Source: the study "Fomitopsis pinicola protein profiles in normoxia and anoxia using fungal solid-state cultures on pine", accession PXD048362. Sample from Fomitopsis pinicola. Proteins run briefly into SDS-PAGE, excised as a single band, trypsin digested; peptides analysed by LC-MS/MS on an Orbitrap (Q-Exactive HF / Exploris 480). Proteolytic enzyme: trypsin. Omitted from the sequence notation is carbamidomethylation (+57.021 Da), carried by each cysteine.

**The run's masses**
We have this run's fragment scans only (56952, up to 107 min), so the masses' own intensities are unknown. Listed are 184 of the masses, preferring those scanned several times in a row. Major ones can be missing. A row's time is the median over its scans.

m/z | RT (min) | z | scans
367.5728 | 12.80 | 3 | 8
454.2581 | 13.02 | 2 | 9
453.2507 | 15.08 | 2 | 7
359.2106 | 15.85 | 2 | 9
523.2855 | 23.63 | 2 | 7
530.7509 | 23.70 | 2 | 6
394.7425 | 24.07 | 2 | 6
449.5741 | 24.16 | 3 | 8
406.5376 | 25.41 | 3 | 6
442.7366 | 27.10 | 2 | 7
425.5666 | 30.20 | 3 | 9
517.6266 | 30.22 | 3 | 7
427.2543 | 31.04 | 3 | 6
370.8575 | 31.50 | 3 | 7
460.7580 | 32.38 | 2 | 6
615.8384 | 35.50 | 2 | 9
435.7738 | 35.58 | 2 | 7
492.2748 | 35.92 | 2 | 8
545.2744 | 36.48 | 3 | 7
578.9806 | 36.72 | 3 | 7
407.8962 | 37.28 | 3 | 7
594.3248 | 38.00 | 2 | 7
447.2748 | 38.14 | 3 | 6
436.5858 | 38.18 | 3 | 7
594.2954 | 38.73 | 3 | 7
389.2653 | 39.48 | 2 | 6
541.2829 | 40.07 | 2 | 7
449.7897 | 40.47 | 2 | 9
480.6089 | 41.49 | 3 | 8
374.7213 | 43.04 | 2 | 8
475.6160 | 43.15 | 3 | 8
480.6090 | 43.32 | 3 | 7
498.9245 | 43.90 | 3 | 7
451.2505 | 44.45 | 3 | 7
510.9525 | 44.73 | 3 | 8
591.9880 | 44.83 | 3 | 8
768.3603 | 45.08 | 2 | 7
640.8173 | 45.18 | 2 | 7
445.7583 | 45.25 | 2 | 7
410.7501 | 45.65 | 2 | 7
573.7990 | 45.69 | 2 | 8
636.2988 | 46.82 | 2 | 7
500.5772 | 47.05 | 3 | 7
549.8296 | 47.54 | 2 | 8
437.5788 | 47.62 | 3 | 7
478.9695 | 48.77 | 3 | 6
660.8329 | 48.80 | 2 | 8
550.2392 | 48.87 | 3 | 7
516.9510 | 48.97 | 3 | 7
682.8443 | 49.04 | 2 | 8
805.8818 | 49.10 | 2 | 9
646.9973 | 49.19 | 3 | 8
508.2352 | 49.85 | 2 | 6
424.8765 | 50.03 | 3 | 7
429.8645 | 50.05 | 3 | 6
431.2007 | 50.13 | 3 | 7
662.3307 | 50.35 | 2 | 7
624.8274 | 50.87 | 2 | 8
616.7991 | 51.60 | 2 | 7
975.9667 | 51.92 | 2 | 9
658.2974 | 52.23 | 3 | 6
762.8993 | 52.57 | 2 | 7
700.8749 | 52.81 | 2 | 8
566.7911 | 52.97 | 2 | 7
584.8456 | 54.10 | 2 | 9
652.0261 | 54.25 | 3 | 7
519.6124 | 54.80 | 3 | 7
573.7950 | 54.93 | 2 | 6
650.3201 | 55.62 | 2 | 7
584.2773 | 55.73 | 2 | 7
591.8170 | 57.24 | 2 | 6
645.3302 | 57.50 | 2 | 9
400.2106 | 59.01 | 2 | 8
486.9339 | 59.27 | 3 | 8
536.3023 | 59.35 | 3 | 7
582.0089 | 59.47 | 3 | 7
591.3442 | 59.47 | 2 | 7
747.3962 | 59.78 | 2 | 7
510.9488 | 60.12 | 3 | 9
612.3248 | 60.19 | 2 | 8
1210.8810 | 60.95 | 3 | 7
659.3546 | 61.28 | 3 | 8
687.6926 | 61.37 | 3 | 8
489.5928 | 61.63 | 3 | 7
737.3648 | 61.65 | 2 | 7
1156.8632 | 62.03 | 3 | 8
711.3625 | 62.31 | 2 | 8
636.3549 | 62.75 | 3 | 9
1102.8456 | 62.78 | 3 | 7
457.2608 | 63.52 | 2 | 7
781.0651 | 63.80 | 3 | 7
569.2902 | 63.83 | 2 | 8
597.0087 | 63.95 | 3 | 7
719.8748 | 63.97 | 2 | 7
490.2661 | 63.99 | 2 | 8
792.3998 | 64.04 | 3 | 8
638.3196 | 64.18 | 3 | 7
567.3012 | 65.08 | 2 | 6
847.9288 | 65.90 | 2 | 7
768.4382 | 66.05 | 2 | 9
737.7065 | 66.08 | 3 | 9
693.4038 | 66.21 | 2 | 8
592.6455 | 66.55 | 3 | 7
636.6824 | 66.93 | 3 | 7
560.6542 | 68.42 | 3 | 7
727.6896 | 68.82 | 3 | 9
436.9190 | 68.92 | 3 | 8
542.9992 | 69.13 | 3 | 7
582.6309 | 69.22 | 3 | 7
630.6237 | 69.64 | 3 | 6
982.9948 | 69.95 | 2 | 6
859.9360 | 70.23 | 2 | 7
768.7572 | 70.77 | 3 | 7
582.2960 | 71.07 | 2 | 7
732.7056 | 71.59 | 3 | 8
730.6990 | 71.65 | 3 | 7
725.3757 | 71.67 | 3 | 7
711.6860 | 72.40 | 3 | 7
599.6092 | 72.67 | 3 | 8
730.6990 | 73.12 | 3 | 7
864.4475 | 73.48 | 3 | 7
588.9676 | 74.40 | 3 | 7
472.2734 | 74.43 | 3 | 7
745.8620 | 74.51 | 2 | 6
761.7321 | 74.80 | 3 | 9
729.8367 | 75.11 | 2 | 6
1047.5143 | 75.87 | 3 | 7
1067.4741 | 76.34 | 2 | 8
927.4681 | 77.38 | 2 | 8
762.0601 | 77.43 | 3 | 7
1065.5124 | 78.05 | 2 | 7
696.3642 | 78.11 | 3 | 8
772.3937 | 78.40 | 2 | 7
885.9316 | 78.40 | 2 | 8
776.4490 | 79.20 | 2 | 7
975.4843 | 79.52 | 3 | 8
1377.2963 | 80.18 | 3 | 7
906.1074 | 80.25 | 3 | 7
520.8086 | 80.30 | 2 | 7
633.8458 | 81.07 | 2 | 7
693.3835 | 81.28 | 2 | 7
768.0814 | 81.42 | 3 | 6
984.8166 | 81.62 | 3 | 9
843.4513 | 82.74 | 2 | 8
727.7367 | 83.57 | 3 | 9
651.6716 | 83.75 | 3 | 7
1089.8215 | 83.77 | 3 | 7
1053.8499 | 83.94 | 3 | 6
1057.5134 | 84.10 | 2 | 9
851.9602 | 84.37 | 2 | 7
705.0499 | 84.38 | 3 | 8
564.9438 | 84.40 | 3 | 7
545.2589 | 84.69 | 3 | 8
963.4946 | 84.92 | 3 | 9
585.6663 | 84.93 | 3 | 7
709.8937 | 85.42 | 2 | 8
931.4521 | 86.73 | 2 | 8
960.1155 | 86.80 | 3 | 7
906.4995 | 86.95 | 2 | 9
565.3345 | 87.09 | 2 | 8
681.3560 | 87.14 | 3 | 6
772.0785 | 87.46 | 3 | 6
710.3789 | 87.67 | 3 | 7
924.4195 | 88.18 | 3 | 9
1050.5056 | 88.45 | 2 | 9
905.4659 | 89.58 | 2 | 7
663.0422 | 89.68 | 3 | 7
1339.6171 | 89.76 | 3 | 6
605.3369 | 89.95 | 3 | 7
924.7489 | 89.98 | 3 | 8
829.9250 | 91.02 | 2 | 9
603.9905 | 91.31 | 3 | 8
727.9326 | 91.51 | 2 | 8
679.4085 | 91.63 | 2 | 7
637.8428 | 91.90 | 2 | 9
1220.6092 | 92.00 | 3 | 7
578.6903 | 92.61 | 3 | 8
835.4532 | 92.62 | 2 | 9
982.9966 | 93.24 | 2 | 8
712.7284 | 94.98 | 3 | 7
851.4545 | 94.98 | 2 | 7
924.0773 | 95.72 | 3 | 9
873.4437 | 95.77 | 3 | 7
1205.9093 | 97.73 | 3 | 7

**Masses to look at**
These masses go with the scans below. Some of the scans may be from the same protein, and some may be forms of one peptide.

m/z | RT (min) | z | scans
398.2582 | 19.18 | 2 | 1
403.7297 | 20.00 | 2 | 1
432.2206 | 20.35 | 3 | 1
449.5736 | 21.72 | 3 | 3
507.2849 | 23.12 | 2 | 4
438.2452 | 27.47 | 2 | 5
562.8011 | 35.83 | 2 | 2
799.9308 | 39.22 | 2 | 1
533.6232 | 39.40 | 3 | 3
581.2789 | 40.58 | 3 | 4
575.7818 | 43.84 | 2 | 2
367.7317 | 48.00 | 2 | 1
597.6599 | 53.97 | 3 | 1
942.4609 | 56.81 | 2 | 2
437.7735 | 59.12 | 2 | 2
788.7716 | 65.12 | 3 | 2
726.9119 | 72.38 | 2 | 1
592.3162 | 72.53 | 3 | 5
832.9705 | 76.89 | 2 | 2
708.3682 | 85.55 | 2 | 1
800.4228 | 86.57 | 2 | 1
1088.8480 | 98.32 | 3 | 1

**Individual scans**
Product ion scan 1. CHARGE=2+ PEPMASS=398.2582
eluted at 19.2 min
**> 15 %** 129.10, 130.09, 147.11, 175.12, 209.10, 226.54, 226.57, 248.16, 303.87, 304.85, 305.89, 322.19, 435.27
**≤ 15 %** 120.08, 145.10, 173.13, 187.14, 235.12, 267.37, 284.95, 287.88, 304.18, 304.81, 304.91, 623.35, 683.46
What each peak is: y1 147.11; y2 248.16; b2 209.10; b3 322.19; b4 435.27; y1-H2O 129.10; y1-NH3 130.09; b3-H2O 304.18
Rank 1: HALLITK, likely

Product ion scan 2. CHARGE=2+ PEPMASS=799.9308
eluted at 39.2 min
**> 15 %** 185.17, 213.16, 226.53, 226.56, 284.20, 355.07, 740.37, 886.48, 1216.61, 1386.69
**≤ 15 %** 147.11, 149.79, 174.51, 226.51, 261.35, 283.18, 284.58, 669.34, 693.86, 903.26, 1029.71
What each peak is: y1 147.11; y8 886.48; y11 1216.61; y13 1386.69; y13++ 693.86; b2 213.16; b3 284.20; a2 185.17; int. PGK 283.18; int. PGKEAW 669.34
Rank 1: VIAVDTNPGKEAWAK, probable

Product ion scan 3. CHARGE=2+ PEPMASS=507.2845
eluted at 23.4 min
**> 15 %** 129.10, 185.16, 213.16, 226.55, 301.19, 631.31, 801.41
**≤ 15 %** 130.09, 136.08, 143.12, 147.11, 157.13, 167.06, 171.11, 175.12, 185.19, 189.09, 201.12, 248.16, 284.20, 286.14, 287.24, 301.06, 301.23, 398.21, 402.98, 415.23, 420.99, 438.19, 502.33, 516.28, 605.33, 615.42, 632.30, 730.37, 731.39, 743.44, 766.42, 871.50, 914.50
Relative to scan 2, this peptide measures about 585.29 Da lighter. The peaks in common include scan 2's b2, b3 and y1. Moved by the same mass: scan 2's y8 to 301.19 (y3 here), y11 to 631.31 (y6 here), y13 to 801.41 (y8 here).
What each peak is: y1 147.11; y3 301.19; y4 415.23; y5 516.28; y6 631.31; y7 730.37; y8 801.41; y9 914.50; b2 213.16; b3 284.20; y1-H2O 129.10; y1-NH3 130.09; y4-NH3 398.21; a2 185.16; int. AV-CO 143.12; int. AV 171.11; int. AVD 286.14
Rank 1: VIAVDTNPGK, confident

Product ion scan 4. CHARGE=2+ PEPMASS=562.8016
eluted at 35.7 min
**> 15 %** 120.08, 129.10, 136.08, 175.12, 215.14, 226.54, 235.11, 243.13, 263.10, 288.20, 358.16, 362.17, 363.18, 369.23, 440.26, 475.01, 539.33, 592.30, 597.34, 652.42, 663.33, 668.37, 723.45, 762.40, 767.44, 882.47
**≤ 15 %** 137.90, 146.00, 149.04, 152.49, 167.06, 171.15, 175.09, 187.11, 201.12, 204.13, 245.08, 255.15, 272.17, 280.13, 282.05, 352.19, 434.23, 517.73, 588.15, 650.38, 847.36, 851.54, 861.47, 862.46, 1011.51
What each peak is: y1 175.12; y3 369.23; y4 440.26; y5 539.33; y6 668.37; y7 767.44; y8 882.47; y9 1011.51; b2 243.13; b3 358.16; y2-NH3 255.15; y3-NH3 352.19; a2 215.14
Rank 1: LEDVEVAPPR, confident
Probably mixed in: DFVVAGTASEK (2+), giving b2 263.10; b3 362.17; y4 434.23; y6 592.30; y9 861.47

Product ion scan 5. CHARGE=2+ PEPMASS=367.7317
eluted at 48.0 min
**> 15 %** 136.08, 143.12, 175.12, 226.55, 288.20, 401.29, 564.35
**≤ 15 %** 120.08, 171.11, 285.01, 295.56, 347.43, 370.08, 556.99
What each peak is: y5 564.35; b2 171.11; a2 143.12; immonium F 120.08
Rank 1: AVKAAFK, possible

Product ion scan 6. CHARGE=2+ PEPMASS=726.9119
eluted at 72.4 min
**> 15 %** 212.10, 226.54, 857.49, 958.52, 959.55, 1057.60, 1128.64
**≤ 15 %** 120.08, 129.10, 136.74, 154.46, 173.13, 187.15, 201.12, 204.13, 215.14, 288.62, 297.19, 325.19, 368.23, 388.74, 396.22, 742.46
What each peak is: y7 742.46; y8 857.49; y9 958.52; y10 1057.60; y11 1128.64; b3 212.10; b4 325.19; b5 396.22; a4 297.19; a5 368.23; int. VT-CO 173.13; int. VT 201.12
Rank 1: GGPLAVTDANLVLGR, probable

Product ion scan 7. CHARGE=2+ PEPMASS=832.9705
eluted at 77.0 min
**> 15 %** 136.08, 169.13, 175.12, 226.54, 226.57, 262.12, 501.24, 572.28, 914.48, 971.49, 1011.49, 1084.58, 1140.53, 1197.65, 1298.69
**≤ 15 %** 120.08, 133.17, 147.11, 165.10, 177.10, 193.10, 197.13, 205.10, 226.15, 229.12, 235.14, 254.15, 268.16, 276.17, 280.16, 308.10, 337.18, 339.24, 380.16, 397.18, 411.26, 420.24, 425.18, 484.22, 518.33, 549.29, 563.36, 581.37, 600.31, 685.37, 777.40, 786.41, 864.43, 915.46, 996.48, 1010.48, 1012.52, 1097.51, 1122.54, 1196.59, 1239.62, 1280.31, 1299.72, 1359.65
What each peak is: y1 175.12; y4 501.24; y5 572.28; y6 685.37; y7 786.41; y8 914.48; y9 971.49; y10 1084.58; y11 1197.65; y12 1298.69; b3 268.16; b6 581.37; y4-NH3 484.22; b6-H2O 563.36; int. GPV 254.15; int. PVTL 411.26
Rank 1: LGPVTLLGQTIAPNDR, confident
Probably mixed in: GFGYVEFSDIETATK (2+), giving y1 147.11; b2 205.10; b3 262.12; y4 420.24; b4 425.18; y5 549.29; y7 777.40; y8 864.43; y11 1239.62

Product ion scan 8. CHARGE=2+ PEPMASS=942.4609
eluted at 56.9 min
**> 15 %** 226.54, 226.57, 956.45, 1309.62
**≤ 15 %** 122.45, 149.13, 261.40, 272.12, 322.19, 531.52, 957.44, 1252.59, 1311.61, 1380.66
What each peak is: y2 322.19; y8 956.45; y12 1252.59; y13 1309.62; y14 1380.66; b3-H2O 272.12
Rank 1: TSTLTAGPAGAPYASTDFR, probable

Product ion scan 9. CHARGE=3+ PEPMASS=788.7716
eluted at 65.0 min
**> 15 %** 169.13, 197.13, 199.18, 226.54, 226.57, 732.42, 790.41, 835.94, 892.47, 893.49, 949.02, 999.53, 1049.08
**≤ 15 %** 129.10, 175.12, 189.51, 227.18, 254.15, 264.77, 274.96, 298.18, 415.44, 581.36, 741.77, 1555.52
What each peak is: y1 175.12; y15++ 835.94; y16++ 892.47; y17++ 949.02; y18++ 999.53; y19++ 1049.08; b6 581.36; int. GPV 254.15; int. PVT 298.18
Rank 1: LGPVTLLGQTIAPNDRTQNTVR, probable

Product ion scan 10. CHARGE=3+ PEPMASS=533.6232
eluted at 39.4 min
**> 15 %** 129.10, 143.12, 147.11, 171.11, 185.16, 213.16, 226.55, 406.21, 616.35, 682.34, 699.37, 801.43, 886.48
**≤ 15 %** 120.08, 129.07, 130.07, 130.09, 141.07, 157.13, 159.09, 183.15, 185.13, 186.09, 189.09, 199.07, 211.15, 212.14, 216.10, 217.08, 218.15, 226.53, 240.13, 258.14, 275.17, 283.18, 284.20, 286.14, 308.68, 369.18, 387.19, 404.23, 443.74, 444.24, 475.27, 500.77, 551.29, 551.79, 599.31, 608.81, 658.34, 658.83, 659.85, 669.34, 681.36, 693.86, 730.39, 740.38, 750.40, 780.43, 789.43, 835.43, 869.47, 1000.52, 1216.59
The same neutral mass as scan 2, in a different charge state and at about the same time. Shared peaks include scan 2's b2, b3, y1, y8, y11 and y13++.
What each peak is: y1 147.11; y2 218.15; y3 404.23; y4 475.27; y7 789.43; y8 886.48; y8++ 443.74; y9 1000.52; y9++ 500.77; y10++ 551.29; y11 1216.59; y11++ 608.81; y12++ 658.34; y13++ 693.86; y14++ 750.40; b2 213.16; b3 284.20; y1-H2O 129.10; y1-NH3 130.09; b13-H2O++ 682.34; a2 185.16; int. AV-CO 143.12; int. IA-CO 157.13; int. AV 171.11; int. IA 185.13; int. DT-CO 189.09; int. DT-H2O 199.07; int. TN 216.10; int. DT 217.08; int. KE-H2O 240.13; int. KE 258.14; int. PGK 283.18; int. AVD 286.14; int. AVDT 387.19; int. PGKEAW 669.34; immonium W 159.09; y10++ 13C 551.79
Rank 1: VIAVDTNPGKEAWAK, confident
Probably mixed in: QKELEAVANPIMQK (3+), giving y2 275.17; y3 406.21; y5 616.35; b6 699.37; y6 730.39; y7 801.43; b8 869.47

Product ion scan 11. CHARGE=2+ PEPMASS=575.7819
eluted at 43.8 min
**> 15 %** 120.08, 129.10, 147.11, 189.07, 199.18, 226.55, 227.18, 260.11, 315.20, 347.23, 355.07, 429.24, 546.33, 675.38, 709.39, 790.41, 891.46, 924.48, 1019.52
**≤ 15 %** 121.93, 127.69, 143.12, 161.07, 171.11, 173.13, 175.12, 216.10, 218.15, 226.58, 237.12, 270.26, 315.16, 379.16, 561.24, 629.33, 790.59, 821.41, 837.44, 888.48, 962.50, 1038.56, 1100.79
What each peak is: y1 147.11; y2 218.15; y3 315.20; y4 429.24; y6 675.38; y7 790.41; y8 891.46; y9 962.50; y10 1019.52; b2 189.07; b3 260.11; y1-H2O 129.10; a2 161.07; immonium F 120.08
Rank 1: MGATDFVNPAK, confident
Probably mixed in: LLSQYAQSLK (2+), giving b2 227.18; y3 347.23; y5 546.33; y6 709.39; y7 837.44; y8 924.48

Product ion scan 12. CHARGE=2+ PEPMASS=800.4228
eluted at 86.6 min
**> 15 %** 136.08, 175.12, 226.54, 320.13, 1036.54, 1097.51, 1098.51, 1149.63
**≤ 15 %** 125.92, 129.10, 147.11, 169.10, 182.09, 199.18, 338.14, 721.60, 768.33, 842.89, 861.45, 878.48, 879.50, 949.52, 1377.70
What each peak is: y1 175.12; y8 878.48; y9 949.52; y10 1036.54; y11 1149.63; b3 338.14; y8-NH3 861.45; b3-H2O 320.13; immonium Y 136.08
Rank 1: YSSILSAYGLALADR, probable

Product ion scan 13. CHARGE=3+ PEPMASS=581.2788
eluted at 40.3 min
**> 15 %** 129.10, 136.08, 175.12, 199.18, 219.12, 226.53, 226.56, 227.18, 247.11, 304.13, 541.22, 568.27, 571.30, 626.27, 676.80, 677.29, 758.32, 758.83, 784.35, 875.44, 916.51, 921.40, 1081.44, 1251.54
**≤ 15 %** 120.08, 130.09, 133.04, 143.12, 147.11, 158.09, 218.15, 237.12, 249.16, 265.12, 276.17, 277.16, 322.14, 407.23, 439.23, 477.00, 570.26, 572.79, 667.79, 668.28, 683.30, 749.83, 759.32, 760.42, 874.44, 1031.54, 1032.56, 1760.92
What each peak is: y1 175.12; y2 276.17; y3 439.23; y4 568.27; y5 683.30; y6 784.35; y7 921.40; y8 1081.44; y8++ 541.22; y10 1251.54; y10++ 626.27; y11++ 676.80; y12++ 758.32; b2 227.18; y1-NH3 158.09; y11-H2O++ 667.79; y11-NH3++ 668.28; y12-NH3++ 749.83; a2 199.18; int. YT-CO 237.12; int. LY-CO 249.16; int. YT 265.12; int. LY 277.16; int. YTG-H2O 304.13; int. YTG 322.14; immonium C(cam) 133.04; immonium Y 136.08
Rank 1: ILYTGICHTDEYTR, confident

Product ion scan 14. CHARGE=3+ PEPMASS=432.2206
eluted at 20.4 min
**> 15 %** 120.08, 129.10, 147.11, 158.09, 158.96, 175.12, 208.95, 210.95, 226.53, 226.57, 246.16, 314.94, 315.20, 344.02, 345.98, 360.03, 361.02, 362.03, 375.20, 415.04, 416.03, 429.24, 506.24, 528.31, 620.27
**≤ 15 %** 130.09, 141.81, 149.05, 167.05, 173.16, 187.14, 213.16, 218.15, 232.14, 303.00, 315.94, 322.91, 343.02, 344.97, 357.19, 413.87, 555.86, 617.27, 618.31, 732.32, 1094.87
Against scan 11, this peptide measures about 144.09 Da heavier. Shared peaks include that scan's y1, y2, y3 and y4.
What each peak is: y1 147.11; y2 218.15; y3 315.20; y4 429.24; y5 528.31; b6 620.27; y1-H2O 129.10; y1-NH3 130.09; immonium F 120.08
Rank 1: KM[+15.9949]GATDFVNPAK, confident

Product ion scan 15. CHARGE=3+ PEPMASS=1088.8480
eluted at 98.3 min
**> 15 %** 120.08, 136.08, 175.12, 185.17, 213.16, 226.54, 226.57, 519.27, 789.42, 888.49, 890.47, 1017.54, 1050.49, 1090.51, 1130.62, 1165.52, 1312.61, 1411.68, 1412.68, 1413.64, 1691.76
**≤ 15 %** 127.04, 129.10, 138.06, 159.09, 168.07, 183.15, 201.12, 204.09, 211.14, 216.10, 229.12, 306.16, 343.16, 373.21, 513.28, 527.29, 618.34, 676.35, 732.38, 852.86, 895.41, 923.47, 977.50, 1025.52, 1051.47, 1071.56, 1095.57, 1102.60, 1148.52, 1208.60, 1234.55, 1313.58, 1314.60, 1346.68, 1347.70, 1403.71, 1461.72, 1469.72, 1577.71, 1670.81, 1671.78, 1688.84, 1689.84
What each peak is: y1 175.12; y2 306.16; y4 519.27; y5 618.34; y6 732.38; y8 890.47; y9 1050.49; y10 1165.52; y12 1413.64; b4 513.28; b5 676.35; b6 789.42; b7 888.49; b8 1017.54; b9 1130.62; b11 1346.68; b12 1403.71; b15 1688.84; b15-H2O 1670.81; int. LV-CO 185.17; int. VE-CO 201.12; int. LV 213.16; int. VE 229.12; int. DGGL 343.16; immonium F 120.08; immonium Y 136.08; b15 13C 1689.84
Rank 1: RIQDYLVEITDGGLDYTFDCTGNVNVMR, confident

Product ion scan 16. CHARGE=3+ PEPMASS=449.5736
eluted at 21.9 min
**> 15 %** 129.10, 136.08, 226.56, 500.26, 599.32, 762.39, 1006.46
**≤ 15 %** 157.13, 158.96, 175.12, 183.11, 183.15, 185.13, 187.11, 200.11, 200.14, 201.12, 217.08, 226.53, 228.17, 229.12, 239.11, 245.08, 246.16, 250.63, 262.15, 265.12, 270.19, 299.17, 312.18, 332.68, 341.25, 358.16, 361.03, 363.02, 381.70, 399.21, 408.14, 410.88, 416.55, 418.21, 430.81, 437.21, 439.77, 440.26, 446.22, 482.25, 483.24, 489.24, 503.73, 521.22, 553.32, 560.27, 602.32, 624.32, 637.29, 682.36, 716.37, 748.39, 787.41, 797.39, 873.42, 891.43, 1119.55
What each peak is: y1 175.12; y2 262.15; y3 399.21; y3++ 200.11; y4 500.26; y4++ 250.63; y5 599.32; y6 762.39; y6++ 381.70; y7 891.43; y7++ 446.22; y8 1006.46; y8++ 503.73; y9 1119.55; y9++ 560.27; y10++ 624.32; y10+++ 416.55; b2 228.17; b3 341.25; b6 748.39; y4-H2O 482.25; y4-NH3 483.24; y7-H2O 873.42; y7-H2O++ 437.21; int. VT-H2O 183.11; int. VT 201.12; int. DE-CO 217.08; int. ID 229.12; int. TH 239.11; int. DE 245.08; int. IDE 358.16; int. DEY 408.14; int. IDEY 521.22; immonium Y 136.08
Rank 1: VKIDEYVTHSR, confident

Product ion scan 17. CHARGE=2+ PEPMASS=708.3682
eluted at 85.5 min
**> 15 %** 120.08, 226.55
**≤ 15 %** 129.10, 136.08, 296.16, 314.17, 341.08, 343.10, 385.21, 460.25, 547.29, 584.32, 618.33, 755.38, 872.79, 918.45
What each peak is: y4 460.25; y5 547.29; y8 918.45; b3 314.17; b4 385.21; b3-H2O 296.16
Rank 1: [+42.0106]-ATVALNWASPSTR, probable

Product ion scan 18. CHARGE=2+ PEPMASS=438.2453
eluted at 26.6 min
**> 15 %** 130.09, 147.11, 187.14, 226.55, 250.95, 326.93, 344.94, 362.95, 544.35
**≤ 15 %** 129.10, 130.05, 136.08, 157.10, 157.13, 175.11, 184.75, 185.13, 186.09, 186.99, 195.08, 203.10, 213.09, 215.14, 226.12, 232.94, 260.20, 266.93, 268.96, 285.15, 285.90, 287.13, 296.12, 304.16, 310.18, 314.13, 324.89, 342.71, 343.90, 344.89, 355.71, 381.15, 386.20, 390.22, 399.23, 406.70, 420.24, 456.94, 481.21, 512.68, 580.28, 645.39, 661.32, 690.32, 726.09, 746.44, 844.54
What each peak is: y1 147.11; y2 260.20; y5 544.35; y6 645.39; y7 746.44; b1 130.05; y1-H2O 129.10; y1-NH3 130.09; b2-H2O 213.09; b3-H2O 314.13; a2 203.10
Rank 1: [+42.0106]-STTGQVIK, confident

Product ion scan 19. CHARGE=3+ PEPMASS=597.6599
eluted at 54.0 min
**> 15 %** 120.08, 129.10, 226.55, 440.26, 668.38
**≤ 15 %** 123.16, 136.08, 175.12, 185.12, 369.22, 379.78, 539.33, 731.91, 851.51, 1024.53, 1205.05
Relative to scan 4, this peptide measures about 666.37 Da heavier. Recurring here: that scan's y1, y3, y4, y5 and y6. Moved by the same mass: that scan's b3 to 1024.53 (b10 here).
What each peak is: y1 175.12; y3 369.22; y3++ 185.12; y4 440.26; y5 539.33; y6 668.38; y13++ 731.91; b10 1024.53
Rank 1: AAGEPLKLEDVEVAPPR, probable

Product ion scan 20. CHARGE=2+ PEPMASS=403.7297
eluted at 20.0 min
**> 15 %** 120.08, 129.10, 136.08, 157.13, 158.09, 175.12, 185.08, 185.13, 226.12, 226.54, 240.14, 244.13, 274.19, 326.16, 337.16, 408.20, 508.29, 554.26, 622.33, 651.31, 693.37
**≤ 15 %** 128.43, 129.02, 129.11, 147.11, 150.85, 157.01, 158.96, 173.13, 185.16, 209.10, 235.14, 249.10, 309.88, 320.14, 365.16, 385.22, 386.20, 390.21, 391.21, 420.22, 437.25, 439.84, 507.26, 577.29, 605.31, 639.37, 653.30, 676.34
What each peak is: y1 175.12; y2 274.19; y3 437.25; y4 508.29; y5 622.33; y6 693.37; b2 185.13; y1-NH3 158.09; y3-NH3 420.22; y5-NH3 605.31; y6-NH3 676.34; a2 157.13; immonium R 129.11; immonium Y 136.08
Rank 1: LANAYVR, confident

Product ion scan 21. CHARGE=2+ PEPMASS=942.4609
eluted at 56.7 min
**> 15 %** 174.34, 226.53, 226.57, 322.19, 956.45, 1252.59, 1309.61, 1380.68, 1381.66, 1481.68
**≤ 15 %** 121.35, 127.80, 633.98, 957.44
The same precursor as scan 8 and at about the same time. The peaks in common include that scan's y2, y8, y12, y13 and y14.
What each peak is: y2 322.19; y8 956.45; y12 1252.59; y13 1309.61; y14 1380.68; y15 1481.68
Rank 1: TSTLTAGPAGAPYASTDFR, probable

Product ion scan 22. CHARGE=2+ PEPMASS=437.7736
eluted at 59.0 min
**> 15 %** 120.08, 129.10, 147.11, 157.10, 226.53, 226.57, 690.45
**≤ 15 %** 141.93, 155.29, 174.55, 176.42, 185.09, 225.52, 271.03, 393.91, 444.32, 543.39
What each peak is: y1 147.11; y4 444.32; y5 543.39; y6 690.45; b2 185.09; y1-H2O 129.10; a2 157.10; immonium F 120.08
Rank 1: SPFVIAIK, confident

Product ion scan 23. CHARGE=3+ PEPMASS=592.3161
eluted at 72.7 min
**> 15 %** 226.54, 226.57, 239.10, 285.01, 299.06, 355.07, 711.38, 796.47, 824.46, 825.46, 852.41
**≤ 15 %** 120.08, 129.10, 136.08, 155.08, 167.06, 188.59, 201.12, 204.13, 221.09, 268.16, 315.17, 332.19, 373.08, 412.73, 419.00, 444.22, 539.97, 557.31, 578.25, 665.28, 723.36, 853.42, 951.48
What each peak is: y2 204.13; y3 332.19; y6 723.36; y7 852.41; y8 951.48; b4 444.22; b5 557.31; b7 711.38; b8 824.46; b8++ 412.73; y1-H2O 129.10; y3-NH3 315.17; a8 796.47; int. IPG 268.16; immonium Y 136.08
Rank 1: GRTEIPGLVEDYLQGK, confident

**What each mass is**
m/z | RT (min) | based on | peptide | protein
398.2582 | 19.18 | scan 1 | HALLITK (uncertain) | 5-oxoprolinase (S8F3H2), if the peptide is right
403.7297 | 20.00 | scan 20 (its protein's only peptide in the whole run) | LANAYVR | SGNH hydrolase (A0A165TY47) (rests on one peptide)
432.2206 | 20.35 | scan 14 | KM[+15.9949]GATDFVNPAK | S-(hydroxymethyl)glutathione dehydrogenase (S8EE42)
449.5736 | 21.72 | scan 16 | VKIDEYVTHSR | S-(hydroxymethyl)glutathione dehydrogenase (S8EE42)
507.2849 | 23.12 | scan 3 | VIAVDTNPGK | S-(hydroxymethyl)glutathione dehydrogenase (S8EE42)
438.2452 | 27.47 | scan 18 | [+42.0106]-STTGQVIK | S-(hydroxymethyl)glutathione dehydrogenase (S8EE42)
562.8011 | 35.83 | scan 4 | LEDVEVAPPR | S-(hydroxymethyl)glutathione dehydrogenase (S8EE42)
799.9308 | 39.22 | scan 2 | VIAVDTNPGKEAWAK | S-(hydroxymethyl)glutathione dehydrogenase (S8EE42)
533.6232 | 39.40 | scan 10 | VIAVDTNPGKEAWAK | S-(hydroxymethyl)glutathione dehydrogenase (S8EE42)
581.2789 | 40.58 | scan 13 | ILYTGICHTDEYTR | S-(hydroxymethyl)glutathione dehydrogenase (S8EE42)
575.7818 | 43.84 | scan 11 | MGATDFVNPAK | S-(hydroxymethyl)glutathione dehydrogenase (S8EE42)
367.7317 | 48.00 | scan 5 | AVKAAFK (uncertain) | Eukaryotic translation initiation factor 3 subunit K (S8G1S3), if the peptide is right
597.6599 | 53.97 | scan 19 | AAGEPLKLEDVEVAPPR | S-(hydroxymethyl)glutathione dehydrogenase (S8EE42)
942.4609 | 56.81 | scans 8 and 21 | TSTLTAGPAGAPYASTDFR | pectinesterase (S8DZD1)
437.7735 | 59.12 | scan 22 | SPFVIAIK | Amino acid permease/ SLC12A domain-containing protein (S8FSS4)
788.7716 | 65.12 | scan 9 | LGPVTLLGQTIAPNDRTQNTVR | pectinesterase (S8DZD1)
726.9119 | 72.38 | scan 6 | GGPLAVTDANLVLGR | 5-oxoprolinase (S8F3H2)
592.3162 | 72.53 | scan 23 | GRTEIPGLVEDYLQGK | S-(hydroxymethyl)glutathione dehydrogenase (S8EE42)
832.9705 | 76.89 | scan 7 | LGPVTLLGQTIAPNDR | pectinesterase (S8DZD1)
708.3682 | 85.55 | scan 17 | [+42.0106]-ATVALNWASPSTR | Eukaryotic translation initiation factor 3 subunit K (S8G1S3)
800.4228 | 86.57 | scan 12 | YSSILSAYGLALADR | 5-oxoprolinase (S8F3H2)
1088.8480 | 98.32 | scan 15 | RIQDYLVEITDGGLDYTFDCTGNVNVMR | S-(hydroxymethyl)glutathione dehydrogenase (S8EE42)

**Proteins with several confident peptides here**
- Scans 2, 3, 4, 10, 11, 13, 14, 15, 16, 18, 19 and 23: 11 peptides of S-(hydroxymethyl)glutathione dehydrogenase (FOMPIDRAFT_1022702, S8EE42, Fomitopsis schrenkii). These scans cover residues 2-9, 17-33, 41-54, 220-246, 252-279 and 327-353 of its 378 residues.
- Scans 6 and 12: 2 peptides of 5-oxoprolinase (FOMPIDRAFT_1038182, S8F3H2, Fomitopsis schrenkii). These scans cover residues 430-444 and 551-565 of its 765 residues. Scan 1 may belong here too.
- Scans 7, 8, 9 and 21: 3 peptides of pectinesterase (FOMPIDRAFT_55277, S8DZD1, Fomitopsis schrenkii). These scans cover residues 91-112 and 127-145 of its 372 residues.